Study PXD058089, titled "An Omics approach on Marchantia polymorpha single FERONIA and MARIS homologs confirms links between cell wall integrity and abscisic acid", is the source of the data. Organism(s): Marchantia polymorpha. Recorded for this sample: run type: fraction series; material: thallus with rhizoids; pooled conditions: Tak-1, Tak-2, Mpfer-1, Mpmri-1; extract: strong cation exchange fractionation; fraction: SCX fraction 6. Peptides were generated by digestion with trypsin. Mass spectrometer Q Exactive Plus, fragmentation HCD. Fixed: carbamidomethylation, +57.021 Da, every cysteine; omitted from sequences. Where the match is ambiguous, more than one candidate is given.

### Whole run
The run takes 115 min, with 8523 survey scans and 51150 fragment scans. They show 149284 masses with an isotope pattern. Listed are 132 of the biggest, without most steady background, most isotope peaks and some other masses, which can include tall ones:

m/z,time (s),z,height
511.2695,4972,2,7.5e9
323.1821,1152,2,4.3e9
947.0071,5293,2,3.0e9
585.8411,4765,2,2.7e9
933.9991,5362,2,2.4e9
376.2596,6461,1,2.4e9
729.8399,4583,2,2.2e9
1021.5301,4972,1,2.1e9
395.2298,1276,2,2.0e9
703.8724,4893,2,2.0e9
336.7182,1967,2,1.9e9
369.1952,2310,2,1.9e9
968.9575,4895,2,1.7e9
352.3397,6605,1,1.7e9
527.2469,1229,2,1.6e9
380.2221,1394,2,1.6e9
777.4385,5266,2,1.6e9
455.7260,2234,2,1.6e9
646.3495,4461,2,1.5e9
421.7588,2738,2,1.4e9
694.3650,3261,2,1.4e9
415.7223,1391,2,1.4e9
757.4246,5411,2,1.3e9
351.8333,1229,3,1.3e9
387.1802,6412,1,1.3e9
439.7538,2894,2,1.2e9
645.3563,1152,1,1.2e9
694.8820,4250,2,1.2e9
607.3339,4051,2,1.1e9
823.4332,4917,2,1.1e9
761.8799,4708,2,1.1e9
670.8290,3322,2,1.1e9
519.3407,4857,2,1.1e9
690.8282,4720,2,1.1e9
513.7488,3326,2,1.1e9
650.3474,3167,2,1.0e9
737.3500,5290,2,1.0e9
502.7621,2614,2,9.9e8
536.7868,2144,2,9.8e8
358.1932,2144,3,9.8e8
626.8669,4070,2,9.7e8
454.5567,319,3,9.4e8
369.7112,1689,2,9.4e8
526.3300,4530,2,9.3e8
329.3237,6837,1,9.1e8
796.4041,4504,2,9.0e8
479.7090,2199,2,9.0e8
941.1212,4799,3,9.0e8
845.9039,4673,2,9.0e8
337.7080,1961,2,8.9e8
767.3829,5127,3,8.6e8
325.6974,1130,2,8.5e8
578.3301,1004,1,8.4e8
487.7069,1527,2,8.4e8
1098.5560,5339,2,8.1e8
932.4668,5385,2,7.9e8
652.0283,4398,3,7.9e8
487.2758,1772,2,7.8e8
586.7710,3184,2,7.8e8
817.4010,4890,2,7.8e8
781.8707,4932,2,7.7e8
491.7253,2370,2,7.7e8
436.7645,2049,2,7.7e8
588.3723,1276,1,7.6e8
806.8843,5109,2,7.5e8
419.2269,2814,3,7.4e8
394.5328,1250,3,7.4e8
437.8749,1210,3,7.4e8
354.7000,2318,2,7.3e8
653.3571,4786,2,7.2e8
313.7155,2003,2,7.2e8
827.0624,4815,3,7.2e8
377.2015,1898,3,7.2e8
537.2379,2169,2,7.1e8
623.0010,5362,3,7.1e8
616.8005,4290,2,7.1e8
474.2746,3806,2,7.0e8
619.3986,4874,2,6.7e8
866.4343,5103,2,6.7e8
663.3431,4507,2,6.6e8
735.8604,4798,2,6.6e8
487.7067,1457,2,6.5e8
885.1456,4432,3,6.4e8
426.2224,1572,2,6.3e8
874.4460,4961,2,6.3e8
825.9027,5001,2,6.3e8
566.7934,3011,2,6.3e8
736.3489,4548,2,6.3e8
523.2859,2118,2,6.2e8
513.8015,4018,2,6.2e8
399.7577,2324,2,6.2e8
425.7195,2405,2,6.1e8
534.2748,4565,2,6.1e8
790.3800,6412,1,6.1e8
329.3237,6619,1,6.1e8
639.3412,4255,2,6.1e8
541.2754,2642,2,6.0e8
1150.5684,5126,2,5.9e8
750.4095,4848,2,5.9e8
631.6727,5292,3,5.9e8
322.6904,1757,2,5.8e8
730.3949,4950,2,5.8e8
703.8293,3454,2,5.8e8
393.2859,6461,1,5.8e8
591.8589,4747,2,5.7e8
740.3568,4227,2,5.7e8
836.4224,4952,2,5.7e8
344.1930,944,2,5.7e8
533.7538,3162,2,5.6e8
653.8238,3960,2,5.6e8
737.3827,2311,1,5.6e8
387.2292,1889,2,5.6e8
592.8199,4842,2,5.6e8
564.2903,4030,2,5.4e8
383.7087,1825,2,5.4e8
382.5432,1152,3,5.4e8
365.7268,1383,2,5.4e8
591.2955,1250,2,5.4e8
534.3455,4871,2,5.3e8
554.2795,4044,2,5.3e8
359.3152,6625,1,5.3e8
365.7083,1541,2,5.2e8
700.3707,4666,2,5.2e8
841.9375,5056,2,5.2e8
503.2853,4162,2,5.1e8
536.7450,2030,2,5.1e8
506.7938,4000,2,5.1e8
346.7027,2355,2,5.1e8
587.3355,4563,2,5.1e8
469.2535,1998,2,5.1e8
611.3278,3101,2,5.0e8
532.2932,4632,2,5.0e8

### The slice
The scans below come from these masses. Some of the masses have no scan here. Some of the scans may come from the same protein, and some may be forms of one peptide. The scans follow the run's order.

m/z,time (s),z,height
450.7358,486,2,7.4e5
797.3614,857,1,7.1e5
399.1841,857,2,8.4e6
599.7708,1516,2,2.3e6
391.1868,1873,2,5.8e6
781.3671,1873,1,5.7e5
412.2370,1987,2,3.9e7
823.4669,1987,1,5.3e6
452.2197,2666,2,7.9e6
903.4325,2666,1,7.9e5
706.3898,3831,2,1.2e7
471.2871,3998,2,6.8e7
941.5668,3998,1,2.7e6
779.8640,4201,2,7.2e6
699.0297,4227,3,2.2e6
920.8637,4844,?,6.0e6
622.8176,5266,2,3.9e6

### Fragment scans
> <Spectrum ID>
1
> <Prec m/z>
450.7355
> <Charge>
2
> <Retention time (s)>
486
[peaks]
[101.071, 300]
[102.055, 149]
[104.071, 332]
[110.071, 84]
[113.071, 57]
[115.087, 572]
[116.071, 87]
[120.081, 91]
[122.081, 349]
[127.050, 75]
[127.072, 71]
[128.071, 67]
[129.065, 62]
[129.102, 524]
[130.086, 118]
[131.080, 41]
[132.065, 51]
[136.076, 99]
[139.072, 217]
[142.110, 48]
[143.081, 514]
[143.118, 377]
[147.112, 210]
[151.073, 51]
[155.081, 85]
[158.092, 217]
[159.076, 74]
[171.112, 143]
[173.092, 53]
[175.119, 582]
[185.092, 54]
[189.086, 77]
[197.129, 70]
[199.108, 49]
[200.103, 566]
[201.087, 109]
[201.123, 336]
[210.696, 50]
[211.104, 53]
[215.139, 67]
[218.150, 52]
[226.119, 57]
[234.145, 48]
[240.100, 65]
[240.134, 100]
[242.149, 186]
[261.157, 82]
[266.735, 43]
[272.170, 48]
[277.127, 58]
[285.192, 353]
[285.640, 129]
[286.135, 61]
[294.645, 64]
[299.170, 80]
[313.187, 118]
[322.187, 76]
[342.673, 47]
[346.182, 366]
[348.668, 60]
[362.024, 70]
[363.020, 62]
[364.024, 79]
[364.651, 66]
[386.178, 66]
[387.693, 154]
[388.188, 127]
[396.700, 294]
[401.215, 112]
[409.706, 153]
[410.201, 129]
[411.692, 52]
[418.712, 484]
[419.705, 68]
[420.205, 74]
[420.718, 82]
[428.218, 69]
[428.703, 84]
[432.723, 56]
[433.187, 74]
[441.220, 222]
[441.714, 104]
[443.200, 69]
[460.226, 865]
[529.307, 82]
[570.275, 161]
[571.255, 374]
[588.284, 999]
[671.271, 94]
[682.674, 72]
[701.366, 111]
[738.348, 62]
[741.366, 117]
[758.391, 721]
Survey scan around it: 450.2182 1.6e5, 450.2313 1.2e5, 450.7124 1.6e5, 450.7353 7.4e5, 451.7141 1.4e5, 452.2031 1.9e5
Ranked matches:
1. AAGLQNGGGR - secure
From: Large ribosomal subunit protein uL11m (AXG93_1487s1090, A0A176WPU0)
Fragment annotation: 101.071 Q immonium, 115.087 a2, 129.065 internal AG, 143.081 b2, 143.118 internal GL-CO, 158.092 y1-NH3, 171.112 internal GL, 175.119 y1, 200.103 b3, 242.149 internal LQ, 285.192 a4, 286.135 y6-NH3 2+, 294.645 y6 2+, 299.170 internal GLQ, 313.187 b4, 342.673 y7-NH3 2+, 346.182 y4, 443.200 y5-NH3, 460.226 y5, 571.255 y6-NH3, 588.284 y6, 701.366 y7, 741.366 y8-NH3, 758.391 y8

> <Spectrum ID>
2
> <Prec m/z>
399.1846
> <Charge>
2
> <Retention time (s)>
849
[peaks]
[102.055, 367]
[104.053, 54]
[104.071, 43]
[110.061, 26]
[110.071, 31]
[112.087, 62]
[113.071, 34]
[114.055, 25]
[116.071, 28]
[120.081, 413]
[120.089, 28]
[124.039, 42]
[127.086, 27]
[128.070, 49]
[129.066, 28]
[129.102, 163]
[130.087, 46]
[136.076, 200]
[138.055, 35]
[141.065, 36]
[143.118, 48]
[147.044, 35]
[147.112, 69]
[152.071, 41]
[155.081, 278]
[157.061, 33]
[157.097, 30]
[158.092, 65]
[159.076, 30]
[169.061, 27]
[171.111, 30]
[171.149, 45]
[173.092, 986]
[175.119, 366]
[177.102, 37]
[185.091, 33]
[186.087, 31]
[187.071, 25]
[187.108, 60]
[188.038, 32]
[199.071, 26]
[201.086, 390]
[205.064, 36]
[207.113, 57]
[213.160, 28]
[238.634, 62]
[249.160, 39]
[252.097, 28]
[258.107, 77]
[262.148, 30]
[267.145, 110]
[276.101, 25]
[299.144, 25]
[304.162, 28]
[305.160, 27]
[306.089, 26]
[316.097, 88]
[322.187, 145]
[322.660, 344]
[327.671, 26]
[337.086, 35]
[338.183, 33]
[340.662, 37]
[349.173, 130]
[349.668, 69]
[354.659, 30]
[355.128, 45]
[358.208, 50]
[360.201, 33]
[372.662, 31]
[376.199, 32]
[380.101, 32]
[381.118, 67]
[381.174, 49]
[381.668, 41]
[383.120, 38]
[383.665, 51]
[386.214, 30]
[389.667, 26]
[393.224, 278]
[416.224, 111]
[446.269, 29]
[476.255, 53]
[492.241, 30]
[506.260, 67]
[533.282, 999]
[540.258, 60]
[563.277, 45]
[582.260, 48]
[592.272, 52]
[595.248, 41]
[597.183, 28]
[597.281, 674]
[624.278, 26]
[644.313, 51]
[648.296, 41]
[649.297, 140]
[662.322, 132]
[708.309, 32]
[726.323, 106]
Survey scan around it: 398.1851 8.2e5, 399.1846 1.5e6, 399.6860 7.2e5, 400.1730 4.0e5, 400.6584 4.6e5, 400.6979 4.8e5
Ranked matches:
1. AEGM[Oxidation]AFR - secure
From: Uncharacterized protein (AXG93_163s1290, A0A176VFC2)
Fragment annotation: 102.055 E immonium, 104.053 M immonium, 112.087 R-NH3 immonium, 120.081 F immonium, 158.092 y1-NH3, 173.092 a2, 175.119 y1, 201.086 b2, 258.107 b3, 267.145 y5-CH4SO 2+, 276.101 internal GM[Oxidation]A, 299.144 y5 2+, 305.160 y2-NH3, 322.187 y2, 354.659 y6-H2O 2+, 376.199 y3-NH3, 393.224 y3, 533.282 y5-CH4SO, 540.258 y4, 597.281 y5, 662.322 y6-CH4SO, 708.309 y6-H2O, 726.323 y6

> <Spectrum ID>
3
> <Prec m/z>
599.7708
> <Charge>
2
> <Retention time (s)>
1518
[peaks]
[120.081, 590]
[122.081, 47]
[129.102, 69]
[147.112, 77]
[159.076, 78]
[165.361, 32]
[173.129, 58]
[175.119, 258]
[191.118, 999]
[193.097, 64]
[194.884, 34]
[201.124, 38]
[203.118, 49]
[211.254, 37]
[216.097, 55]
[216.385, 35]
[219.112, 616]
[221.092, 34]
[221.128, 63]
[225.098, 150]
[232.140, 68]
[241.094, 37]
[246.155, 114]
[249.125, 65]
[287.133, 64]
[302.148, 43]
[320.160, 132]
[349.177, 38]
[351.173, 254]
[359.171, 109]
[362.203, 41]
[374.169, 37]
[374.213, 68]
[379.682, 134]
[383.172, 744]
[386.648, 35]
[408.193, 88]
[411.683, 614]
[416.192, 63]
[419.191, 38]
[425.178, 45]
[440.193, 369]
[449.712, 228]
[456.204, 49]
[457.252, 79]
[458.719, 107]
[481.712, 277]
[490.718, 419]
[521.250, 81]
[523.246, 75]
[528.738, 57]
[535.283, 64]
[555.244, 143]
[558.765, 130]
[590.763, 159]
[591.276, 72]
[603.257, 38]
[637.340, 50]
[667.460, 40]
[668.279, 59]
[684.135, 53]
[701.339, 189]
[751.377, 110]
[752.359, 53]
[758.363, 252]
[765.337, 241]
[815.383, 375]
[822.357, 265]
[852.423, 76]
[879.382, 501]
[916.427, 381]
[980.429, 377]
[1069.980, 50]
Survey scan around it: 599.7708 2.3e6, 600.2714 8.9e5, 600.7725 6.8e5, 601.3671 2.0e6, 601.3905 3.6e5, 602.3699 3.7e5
Ranked matches:
1. AFTGGPM[Oxidation]M[Oxidation]QAR - secure
From: SAM domain-containing protein (AXG93_223s1130, A0A176W5G7)
Fragment annotation: 120.081 F immonium, 159.076 internal TG, 175.119 y1, 191.118 a2, 216.097 internal TGG, 219.112 b2, 221.128 internal FT-CO, 246.155 y2, 249.125 internal FT, 302.148 b3-H2O, 320.160 b3, 351.173 y6-CH4SO 2+, 359.171 b4-H2O, 374.213 y3, 379.682 y7-CH4SO 2+, 383.172 y6 2+, 408.193 y8-CH4SO 2+, 411.683 y7 2+, 416.192 b5-H2O, 440.193 y8 2+, 457.252 y4-CH4SO, 458.719 y9-CH4SO 2+, 481.712 y9-H2O 2+, 490.718 y9 2+, 521.250 y4, 555.244 y10-H2O 2+, 590.763 precursor-H2O 2+, 668.279 y5, 701.339 y6-CH4SO, 758.363 y7-CH4SO, 765.337 y6, 815.383 y8-CH4SO, 822.357 y7, 879.382 y8, 916.427 y9-CH4SO, 980.429 y9

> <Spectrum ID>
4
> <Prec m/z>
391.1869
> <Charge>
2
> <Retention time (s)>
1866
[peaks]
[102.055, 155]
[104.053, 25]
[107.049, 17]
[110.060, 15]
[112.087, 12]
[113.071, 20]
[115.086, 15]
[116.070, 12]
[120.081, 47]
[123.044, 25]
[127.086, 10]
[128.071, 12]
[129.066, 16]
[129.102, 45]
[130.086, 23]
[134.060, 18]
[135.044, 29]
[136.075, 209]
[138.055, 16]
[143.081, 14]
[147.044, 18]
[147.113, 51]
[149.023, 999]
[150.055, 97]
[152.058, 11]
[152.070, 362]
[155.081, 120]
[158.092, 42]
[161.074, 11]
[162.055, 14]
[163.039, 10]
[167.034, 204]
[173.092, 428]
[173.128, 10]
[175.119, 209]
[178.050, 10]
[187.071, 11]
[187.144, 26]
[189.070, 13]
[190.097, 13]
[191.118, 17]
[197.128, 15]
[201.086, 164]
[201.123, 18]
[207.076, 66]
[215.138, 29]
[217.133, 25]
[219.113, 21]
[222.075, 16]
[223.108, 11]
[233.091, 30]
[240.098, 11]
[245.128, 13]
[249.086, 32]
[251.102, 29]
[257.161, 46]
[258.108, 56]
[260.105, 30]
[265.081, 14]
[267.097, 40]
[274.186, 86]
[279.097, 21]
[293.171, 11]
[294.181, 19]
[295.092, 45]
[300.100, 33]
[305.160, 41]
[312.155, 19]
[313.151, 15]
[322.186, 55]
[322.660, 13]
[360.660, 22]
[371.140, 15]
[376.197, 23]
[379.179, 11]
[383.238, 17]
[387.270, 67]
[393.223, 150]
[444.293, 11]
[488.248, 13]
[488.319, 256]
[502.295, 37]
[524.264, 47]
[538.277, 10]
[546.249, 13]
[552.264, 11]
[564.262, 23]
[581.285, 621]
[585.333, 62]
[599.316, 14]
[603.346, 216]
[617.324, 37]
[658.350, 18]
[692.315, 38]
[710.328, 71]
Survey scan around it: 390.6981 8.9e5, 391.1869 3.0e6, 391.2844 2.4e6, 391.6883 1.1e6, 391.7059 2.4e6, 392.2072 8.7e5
Compared with scan 2, this peptide measures about 16.00 Da lighter. The peaks in common include scan 2's b2, b3, y1, y2 and y3. Moved by the same mass: scan 2's y4 to 524.264, y5 to 581.285, y6 to 710.328.
Ranked matches:
1. AEGMAFR - secure
From: Uncharacterized protein (AXG93_163s1290, A0A176VFC2)
Fragment annotation: 102.055 E immonium, 104.053 M immonium, 112.087 R-NH3 immonium, 120.081 F immonium, 158.092 y1-NH3, 173.092 a2, 175.119 y1, 201.086 b2, 240.098 b3-H2O, 258.108 b3, 260.105 internal GMA, 305.160 y2-NH3, 322.186 y2, 371.140 b4-H2O, 376.197 y3-NH3, 393.223 y3, 524.264 y4, 564.262 y5-NH3, 581.285 y5, 692.315 y6-H2O, 710.328 y6

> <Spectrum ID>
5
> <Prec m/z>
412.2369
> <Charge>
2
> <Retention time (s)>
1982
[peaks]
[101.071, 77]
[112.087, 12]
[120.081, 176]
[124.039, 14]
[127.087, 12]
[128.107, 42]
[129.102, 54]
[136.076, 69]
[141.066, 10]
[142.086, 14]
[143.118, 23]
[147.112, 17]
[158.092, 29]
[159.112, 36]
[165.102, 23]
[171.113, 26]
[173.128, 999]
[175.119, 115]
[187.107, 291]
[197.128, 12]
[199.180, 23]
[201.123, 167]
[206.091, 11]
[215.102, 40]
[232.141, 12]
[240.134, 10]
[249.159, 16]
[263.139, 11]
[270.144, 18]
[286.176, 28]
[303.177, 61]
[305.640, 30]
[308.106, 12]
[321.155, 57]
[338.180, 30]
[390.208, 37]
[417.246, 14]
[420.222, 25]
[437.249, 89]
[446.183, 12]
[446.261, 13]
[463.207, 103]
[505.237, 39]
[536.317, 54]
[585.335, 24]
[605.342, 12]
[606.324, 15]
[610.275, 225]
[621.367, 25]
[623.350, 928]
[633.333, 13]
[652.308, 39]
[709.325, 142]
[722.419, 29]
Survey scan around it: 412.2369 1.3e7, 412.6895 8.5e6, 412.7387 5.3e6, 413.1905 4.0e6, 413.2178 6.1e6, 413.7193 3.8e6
Ranked matches:
1. TVSVVYR - secure
From: Uncharacterized protein (AXG93_163s1290, A0A176VFC2)
Fragment annotation: 112.087 R-NH3 immonium, 136.076 Y immonium, 158.092 y1-NH3, 159.112 internal VS-CO, 173.128 a2, 175.119 y1, 187.107 internal VS, 201.123 b2, 263.139 internal VY, 270.144 b3-H2O, 286.176 internal VSV, 303.177 y5-H2O 2+, 321.155 y2-NH3, 338.180 y2, 420.222 y3-NH3, 437.249 y3, 536.317 y4, 605.342 y5-H2O, 606.324 y5-NH3, 623.350 y5, 722.419 y6

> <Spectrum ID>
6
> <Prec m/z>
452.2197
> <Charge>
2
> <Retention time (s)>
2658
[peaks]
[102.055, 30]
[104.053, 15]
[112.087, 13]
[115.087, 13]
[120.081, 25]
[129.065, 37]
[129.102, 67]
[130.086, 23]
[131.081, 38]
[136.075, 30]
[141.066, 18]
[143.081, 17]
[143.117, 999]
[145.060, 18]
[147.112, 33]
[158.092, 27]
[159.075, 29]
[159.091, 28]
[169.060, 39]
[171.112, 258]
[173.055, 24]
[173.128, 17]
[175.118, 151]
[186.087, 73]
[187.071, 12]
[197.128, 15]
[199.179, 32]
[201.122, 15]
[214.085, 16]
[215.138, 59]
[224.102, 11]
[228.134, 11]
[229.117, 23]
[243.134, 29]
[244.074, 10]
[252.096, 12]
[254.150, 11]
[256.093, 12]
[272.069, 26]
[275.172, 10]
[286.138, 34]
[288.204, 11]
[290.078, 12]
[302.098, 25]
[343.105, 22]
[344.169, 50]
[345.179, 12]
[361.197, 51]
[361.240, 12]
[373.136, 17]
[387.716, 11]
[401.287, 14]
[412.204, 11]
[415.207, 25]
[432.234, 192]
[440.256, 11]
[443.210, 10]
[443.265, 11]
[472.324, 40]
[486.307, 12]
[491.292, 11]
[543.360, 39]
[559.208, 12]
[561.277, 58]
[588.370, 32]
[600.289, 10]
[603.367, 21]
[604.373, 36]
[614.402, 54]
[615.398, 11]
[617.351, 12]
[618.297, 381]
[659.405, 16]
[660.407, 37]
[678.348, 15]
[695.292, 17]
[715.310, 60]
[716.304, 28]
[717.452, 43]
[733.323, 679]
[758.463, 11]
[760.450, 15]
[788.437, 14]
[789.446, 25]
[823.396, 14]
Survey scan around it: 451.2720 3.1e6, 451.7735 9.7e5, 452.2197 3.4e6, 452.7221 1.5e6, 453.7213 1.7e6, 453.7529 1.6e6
Ranked matches:
1. GLDGEAWR - secure
From: Uncharacterized protein (AXG93_163s1290, A0A176VFC2)
Fragment annotation: 102.055 E immonium, 112.087 R-NH3 immonium, 143.117 a2, 145.060 internal DG-CO, 158.092 y1-NH3, 159.075 internal GE-CO, 159.091 W immonium, 169.060 internal GE-H2O, 171.112 b2, 173.055 internal DG, 175.118 y1, 187.071 internal GE, 201.122 internal LD-CO, 229.117 internal LD, 286.138 b3, 302.098 internal DGE, 344.169 y2-NH3, 361.197 y2, 373.136 internal DGEA, 415.207 y3-NH3, 432.234 y3, 443.210 precursor-H2O 2+, 561.277 y4, 600.289 y5-H2O, 618.297 y5, 715.310 y6-H2O, 716.304 y6-NH3, 733.323 y6

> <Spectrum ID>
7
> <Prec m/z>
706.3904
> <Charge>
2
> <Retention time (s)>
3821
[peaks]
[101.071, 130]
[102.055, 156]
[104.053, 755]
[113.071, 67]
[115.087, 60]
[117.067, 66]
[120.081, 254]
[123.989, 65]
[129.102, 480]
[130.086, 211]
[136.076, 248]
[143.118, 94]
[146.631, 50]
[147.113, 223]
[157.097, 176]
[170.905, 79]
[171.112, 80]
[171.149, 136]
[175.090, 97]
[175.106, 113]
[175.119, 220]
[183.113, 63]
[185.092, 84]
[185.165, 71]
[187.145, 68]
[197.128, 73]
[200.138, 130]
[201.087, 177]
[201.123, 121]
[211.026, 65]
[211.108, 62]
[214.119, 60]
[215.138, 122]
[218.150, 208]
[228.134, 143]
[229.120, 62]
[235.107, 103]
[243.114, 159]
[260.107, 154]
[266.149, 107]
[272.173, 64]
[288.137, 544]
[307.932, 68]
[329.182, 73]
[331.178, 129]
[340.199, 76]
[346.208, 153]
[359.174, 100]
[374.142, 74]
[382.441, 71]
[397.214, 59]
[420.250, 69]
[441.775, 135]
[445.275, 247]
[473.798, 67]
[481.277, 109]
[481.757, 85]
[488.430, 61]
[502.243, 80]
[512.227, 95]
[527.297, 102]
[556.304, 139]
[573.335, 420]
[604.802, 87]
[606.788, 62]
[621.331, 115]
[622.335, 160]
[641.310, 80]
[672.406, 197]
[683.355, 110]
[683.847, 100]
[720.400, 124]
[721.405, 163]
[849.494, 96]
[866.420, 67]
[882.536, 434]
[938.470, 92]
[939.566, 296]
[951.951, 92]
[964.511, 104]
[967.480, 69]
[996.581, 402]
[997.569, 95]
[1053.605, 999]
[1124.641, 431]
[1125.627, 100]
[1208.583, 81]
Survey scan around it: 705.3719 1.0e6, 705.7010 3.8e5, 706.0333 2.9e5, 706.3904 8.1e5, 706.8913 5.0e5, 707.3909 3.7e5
Ranked matches:
1. VGMAGGGPLVQVQAK - secure
From: SAM domain-containing protein (AXG93_223s1130, A0A176W5G7)
Fragment annotation: 101.071 Q immonium, 104.053 M immonium, 129.102 a2, 130.086 y1-NH3, 147.113 y1, 157.097 b2, 200.138 y2-H2O, 201.123 y2-NH3, 218.150 y2, 228.134 internal VQ, 260.107 internal GMA, 288.137 b3, 329.182 y3-NH3, 331.178 a4, 346.208 y3, 359.174 b4, 441.775 y8 2+, 445.275 y4, 512.227 b7-H2O, 556.304 y5-NH3, 573.335 y5, 672.406 y6, 882.536 y8, 939.566 y9, 996.581 y10, 1053.605 y11, 1124.641 y12

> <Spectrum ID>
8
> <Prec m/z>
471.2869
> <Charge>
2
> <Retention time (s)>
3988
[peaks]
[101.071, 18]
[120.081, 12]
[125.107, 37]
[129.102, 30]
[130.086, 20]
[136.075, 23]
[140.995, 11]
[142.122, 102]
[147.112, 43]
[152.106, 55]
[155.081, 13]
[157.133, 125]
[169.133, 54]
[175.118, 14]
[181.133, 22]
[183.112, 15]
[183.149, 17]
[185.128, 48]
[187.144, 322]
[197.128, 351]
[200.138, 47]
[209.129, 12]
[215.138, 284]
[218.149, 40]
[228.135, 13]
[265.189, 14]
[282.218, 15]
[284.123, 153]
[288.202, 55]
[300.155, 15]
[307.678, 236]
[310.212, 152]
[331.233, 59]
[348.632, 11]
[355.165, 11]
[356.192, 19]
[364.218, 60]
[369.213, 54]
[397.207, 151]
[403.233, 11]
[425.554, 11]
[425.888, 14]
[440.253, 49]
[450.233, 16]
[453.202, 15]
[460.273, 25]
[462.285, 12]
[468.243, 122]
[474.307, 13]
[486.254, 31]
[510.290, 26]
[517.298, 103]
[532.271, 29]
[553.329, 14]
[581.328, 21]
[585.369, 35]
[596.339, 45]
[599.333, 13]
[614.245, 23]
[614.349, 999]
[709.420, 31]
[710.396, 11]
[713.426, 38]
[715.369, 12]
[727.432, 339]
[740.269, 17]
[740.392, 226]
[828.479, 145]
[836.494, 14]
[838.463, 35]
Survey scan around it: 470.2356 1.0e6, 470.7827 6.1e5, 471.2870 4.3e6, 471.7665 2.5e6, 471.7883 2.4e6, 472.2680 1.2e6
Ranked matches:
1. LTLPGELAK - secure
From: Core Histone H2A/H2B/H3 domain-containing protein (AXG93_725s1120, A0A176WFL0)
Fragment annotation: 129.102 y1-H2O, 130.086 y1-NH3, 147.112 y1, 155.081 internal PG, 157.133 internal LA-CO, 185.128 internal LA, 187.144 a2, 197.128 b2-H2O, 200.138 y2-H2O, 215.138 b2, 218.149 y2, 284.123 internal PGE, 300.155 internal GEL, 307.678 y6 2+, 310.212 b3-H2O, 331.233 y3, 364.218 y7 2+, 369.213 internal TLPG, 397.207 internal LPGE, 460.273 y4, 462.285 precursor-H2O 2+, 468.243 internal PGELA, 517.298 y5, 596.339 y6-H2O, 614.349 y6, 709.420 y7-H2O, 727.432 y7, 828.479 y8

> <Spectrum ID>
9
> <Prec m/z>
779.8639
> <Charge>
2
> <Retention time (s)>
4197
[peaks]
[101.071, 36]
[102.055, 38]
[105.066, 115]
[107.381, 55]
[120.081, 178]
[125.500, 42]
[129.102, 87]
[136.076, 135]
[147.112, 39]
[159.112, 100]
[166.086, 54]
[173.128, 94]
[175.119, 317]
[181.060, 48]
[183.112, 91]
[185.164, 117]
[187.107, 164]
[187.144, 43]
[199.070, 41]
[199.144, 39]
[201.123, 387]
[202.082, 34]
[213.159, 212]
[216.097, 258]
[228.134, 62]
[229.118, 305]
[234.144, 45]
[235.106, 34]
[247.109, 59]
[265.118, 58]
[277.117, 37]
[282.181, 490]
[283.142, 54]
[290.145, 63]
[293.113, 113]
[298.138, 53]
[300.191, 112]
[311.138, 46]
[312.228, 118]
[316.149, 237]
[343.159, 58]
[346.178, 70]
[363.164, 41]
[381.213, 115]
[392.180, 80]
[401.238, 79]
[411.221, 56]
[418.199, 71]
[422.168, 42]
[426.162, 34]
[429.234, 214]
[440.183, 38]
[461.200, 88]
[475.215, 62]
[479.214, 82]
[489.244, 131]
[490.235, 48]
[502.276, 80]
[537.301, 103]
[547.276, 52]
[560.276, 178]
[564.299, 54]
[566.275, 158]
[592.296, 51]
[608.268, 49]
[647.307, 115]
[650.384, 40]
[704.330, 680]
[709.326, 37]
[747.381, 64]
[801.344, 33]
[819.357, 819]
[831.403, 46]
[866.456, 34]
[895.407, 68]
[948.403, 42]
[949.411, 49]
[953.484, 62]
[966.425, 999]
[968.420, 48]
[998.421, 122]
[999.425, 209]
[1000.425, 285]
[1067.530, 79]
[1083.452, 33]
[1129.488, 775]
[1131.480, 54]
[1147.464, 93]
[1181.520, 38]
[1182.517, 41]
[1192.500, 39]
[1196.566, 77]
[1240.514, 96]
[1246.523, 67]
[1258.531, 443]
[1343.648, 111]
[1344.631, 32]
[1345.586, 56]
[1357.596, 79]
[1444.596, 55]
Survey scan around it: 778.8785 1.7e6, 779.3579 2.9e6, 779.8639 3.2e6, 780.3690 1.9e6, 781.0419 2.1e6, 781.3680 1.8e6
Ranked matches:
1. LSVEYFDGSAAQDR selected as M+1 - secure
From: Uncharacterized protein (Mp_5g00410, A0AAF6BDF8)
Fragment annotation: 101.071 Q immonium, 102.055 E immonium, 120.081 F immonium, 136.076 Y immonium, 159.112 internal SV-CO, 173.128 a2, 175.119 y1, 183.112 b2-H2O, 187.107 internal SV, 201.123 b2, 216.097 internal GSA, 229.118 internal VE, 265.118 internal EY-CO, 282.181 b3-H2O, 283.142 internal YF-CO, 290.145 y2, 293.113 internal EY, 298.138 internal SVE-H2O, 300.191 b3, 311.138 internal YF, 316.149 internal SVE, 392.180 internal VEY, 401.238 a4, 411.221 b4-H2O, 418.199 y3, 422.168 internal EYF-H2O, 426.162 internal YFD, 429.234 b4, 440.183 internal EYF, 479.214 internal SVEY, 489.244 y4, 560.276 y5, 564.299 a5, 592.296 b5, 647.307 y6, 704.330 y7, 801.344 y8-H2O, 819.357 y8, 966.425 y9, 1129.488 y10, 1240.514 y11-H2O, 1258.531 y11, 1357.596 y12

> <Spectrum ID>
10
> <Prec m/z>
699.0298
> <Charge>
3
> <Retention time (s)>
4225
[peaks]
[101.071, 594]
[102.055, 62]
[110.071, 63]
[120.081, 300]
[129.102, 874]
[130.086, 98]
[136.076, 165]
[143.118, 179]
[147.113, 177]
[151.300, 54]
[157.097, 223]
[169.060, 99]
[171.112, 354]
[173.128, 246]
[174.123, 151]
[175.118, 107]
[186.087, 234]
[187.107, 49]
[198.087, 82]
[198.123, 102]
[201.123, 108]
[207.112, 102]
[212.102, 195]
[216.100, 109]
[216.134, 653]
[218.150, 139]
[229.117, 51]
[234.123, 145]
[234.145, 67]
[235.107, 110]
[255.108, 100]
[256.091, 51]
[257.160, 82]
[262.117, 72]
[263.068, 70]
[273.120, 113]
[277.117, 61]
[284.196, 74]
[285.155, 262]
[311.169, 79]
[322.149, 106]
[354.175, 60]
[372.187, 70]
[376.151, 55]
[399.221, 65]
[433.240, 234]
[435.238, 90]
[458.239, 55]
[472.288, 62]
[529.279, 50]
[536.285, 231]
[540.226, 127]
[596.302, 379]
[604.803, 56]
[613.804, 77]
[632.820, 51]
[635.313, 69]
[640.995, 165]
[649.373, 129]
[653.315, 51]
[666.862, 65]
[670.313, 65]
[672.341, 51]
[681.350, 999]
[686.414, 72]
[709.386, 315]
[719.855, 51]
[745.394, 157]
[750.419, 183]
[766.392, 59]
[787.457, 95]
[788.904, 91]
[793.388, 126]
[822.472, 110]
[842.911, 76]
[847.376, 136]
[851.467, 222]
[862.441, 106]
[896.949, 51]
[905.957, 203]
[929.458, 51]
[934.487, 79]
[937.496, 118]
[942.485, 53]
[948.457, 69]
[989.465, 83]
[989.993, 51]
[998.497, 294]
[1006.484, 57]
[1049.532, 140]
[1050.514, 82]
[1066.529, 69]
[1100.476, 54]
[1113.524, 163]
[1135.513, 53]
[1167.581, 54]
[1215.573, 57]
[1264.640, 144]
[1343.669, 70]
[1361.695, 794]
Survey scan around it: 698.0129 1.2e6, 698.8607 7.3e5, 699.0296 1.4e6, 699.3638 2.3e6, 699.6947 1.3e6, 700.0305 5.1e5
Ranked matches:
1. VGQSFSKPPTEDLLYSQAK - secure
From: SAM domain-containing protein (AXG93_223s1130, A0A176W5G7)
Fragment annotation: 101.071 Q immonium, 102.055 E immonium, 120.081 F immonium, 129.102 a2, 130.086 y1-NH3, 136.076 Y immonium, 147.113 y1, 157.097 b2, 186.087 internal GQ, 198.123 internal SK-H2O, 201.123 y2-NH3, 207.112 internal SF-CO, 216.134 internal SK, 218.150 y2, 229.117 internal DL, 235.107 internal SF, 255.108 internal GQS-H2O, 257.160 a3, 273.120 internal GQS, 285.155 b3, 354.175 b4-H2O, 372.187 b4, 433.240 y4, 540.226 internal PPTED, 596.302 y5, 632.820 y11 2+, 653.315 internal PPTEDL, 672.341 y12-H2O 2+, 681.350 y12 2+, 709.386 y6, 745.394 y13 2+, 788.904 y14 2+, 822.472 y7, 862.441 y15 2+, 896.949 y16-H2O 2+, 905.957 y16 2+, 937.496 y8, 989.993 y18-NH3 2+, 998.497 y18 2+, 1066.529 y9, 1167.581 y10, 1264.640 y11, 1343.669 y12-H2O, 1361.695 y12

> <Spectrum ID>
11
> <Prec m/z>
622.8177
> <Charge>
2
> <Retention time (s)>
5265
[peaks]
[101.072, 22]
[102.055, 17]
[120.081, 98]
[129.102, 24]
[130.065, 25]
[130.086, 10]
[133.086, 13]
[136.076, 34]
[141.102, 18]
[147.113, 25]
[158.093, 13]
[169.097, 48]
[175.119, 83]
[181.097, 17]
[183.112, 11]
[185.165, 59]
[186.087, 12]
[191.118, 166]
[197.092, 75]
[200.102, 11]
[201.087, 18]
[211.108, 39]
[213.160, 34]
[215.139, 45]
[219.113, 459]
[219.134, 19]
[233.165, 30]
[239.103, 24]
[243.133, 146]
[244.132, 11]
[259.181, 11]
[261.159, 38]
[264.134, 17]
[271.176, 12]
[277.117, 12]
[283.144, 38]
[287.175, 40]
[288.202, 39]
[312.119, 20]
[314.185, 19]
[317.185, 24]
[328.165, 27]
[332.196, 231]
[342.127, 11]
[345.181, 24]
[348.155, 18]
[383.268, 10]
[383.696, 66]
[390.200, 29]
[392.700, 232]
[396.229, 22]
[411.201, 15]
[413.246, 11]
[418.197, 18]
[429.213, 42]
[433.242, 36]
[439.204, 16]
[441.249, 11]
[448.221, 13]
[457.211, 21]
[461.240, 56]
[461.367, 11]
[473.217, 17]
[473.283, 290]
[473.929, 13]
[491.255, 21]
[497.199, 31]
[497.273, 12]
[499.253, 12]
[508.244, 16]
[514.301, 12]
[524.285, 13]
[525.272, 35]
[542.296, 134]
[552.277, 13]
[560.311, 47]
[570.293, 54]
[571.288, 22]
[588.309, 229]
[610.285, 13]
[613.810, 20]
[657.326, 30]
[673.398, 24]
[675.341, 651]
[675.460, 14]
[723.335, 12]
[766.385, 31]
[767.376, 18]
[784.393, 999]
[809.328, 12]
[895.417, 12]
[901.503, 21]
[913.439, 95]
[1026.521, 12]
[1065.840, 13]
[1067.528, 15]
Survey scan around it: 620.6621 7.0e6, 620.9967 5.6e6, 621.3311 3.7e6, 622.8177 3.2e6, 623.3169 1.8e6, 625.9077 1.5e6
Ranked matches: not identified

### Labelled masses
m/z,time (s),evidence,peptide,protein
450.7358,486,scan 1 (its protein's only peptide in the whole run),AAGLQNGGGR,Large ribosomal subunit protein uL11m (A0A176WPU0) (rests on one peptide)
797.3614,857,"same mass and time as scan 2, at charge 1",AEGM[Oxidation]AFR,Uncharacterized protein (A0A176VFC2)
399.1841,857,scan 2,AEGM[Oxidation]AFR,Uncharacterized protein (A0A176VFC2)
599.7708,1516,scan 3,AFTGGPM[Oxidation]M[Oxidation]QAR,SAM domain-containing protein (A0A176W5G7)
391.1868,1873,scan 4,AEGMAFR,Uncharacterized protein (A0A176VFC2)
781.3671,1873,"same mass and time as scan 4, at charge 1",AEGMAFR,Uncharacterized protein (A0A176VFC2)
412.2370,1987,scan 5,TVSVVYR,Uncharacterized protein (A0A176VFC2)
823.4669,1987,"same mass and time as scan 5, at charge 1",TVSVVYR,Uncharacterized protein (A0A176VFC2)
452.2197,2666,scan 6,GLDGEAWR,Uncharacterized protein (A0A176VFC2)
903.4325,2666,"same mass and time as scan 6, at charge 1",GLDGEAWR,Uncharacterized protein (A0A176VFC2)
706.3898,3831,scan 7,VGMAGGGPLVQVQAK,SAM domain-containing protein (A0A176W5G7)
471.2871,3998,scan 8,LTLPGELAK,Core Histone H2A/H2B/H3 domain-containing protein (A0A176WFL0)
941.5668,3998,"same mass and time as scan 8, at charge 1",LTLPGELAK,Core Histone H2A/H2B/H3 domain-containing protein (A0A176WFL0)
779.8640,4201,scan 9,LSVEYFDGSAAQDR selected as M+1,Uncharacterized protein (A0AAF6BDF8)
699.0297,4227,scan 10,VGQSFSKPPTEDLLYSQAK,SAM domain-containing protein (A0A176W5G7)
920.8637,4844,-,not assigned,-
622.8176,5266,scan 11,not assigned,-

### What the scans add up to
- Scans 2, 4, 5 and 6: 3 peptides of Uncharacterized protein (AXG93_163s1290, A0A176VFC2). These scans cover residues 155-161, 166-173 and 193-199 of its 218 residues.
- Scans 3, 7 and 10: 3 peptides of SAM domain-containing protein (AXG93_223s1130, A0A176W5G7). These scans cover residues 9-23, 93-103 and 175-193 of its 278 residues.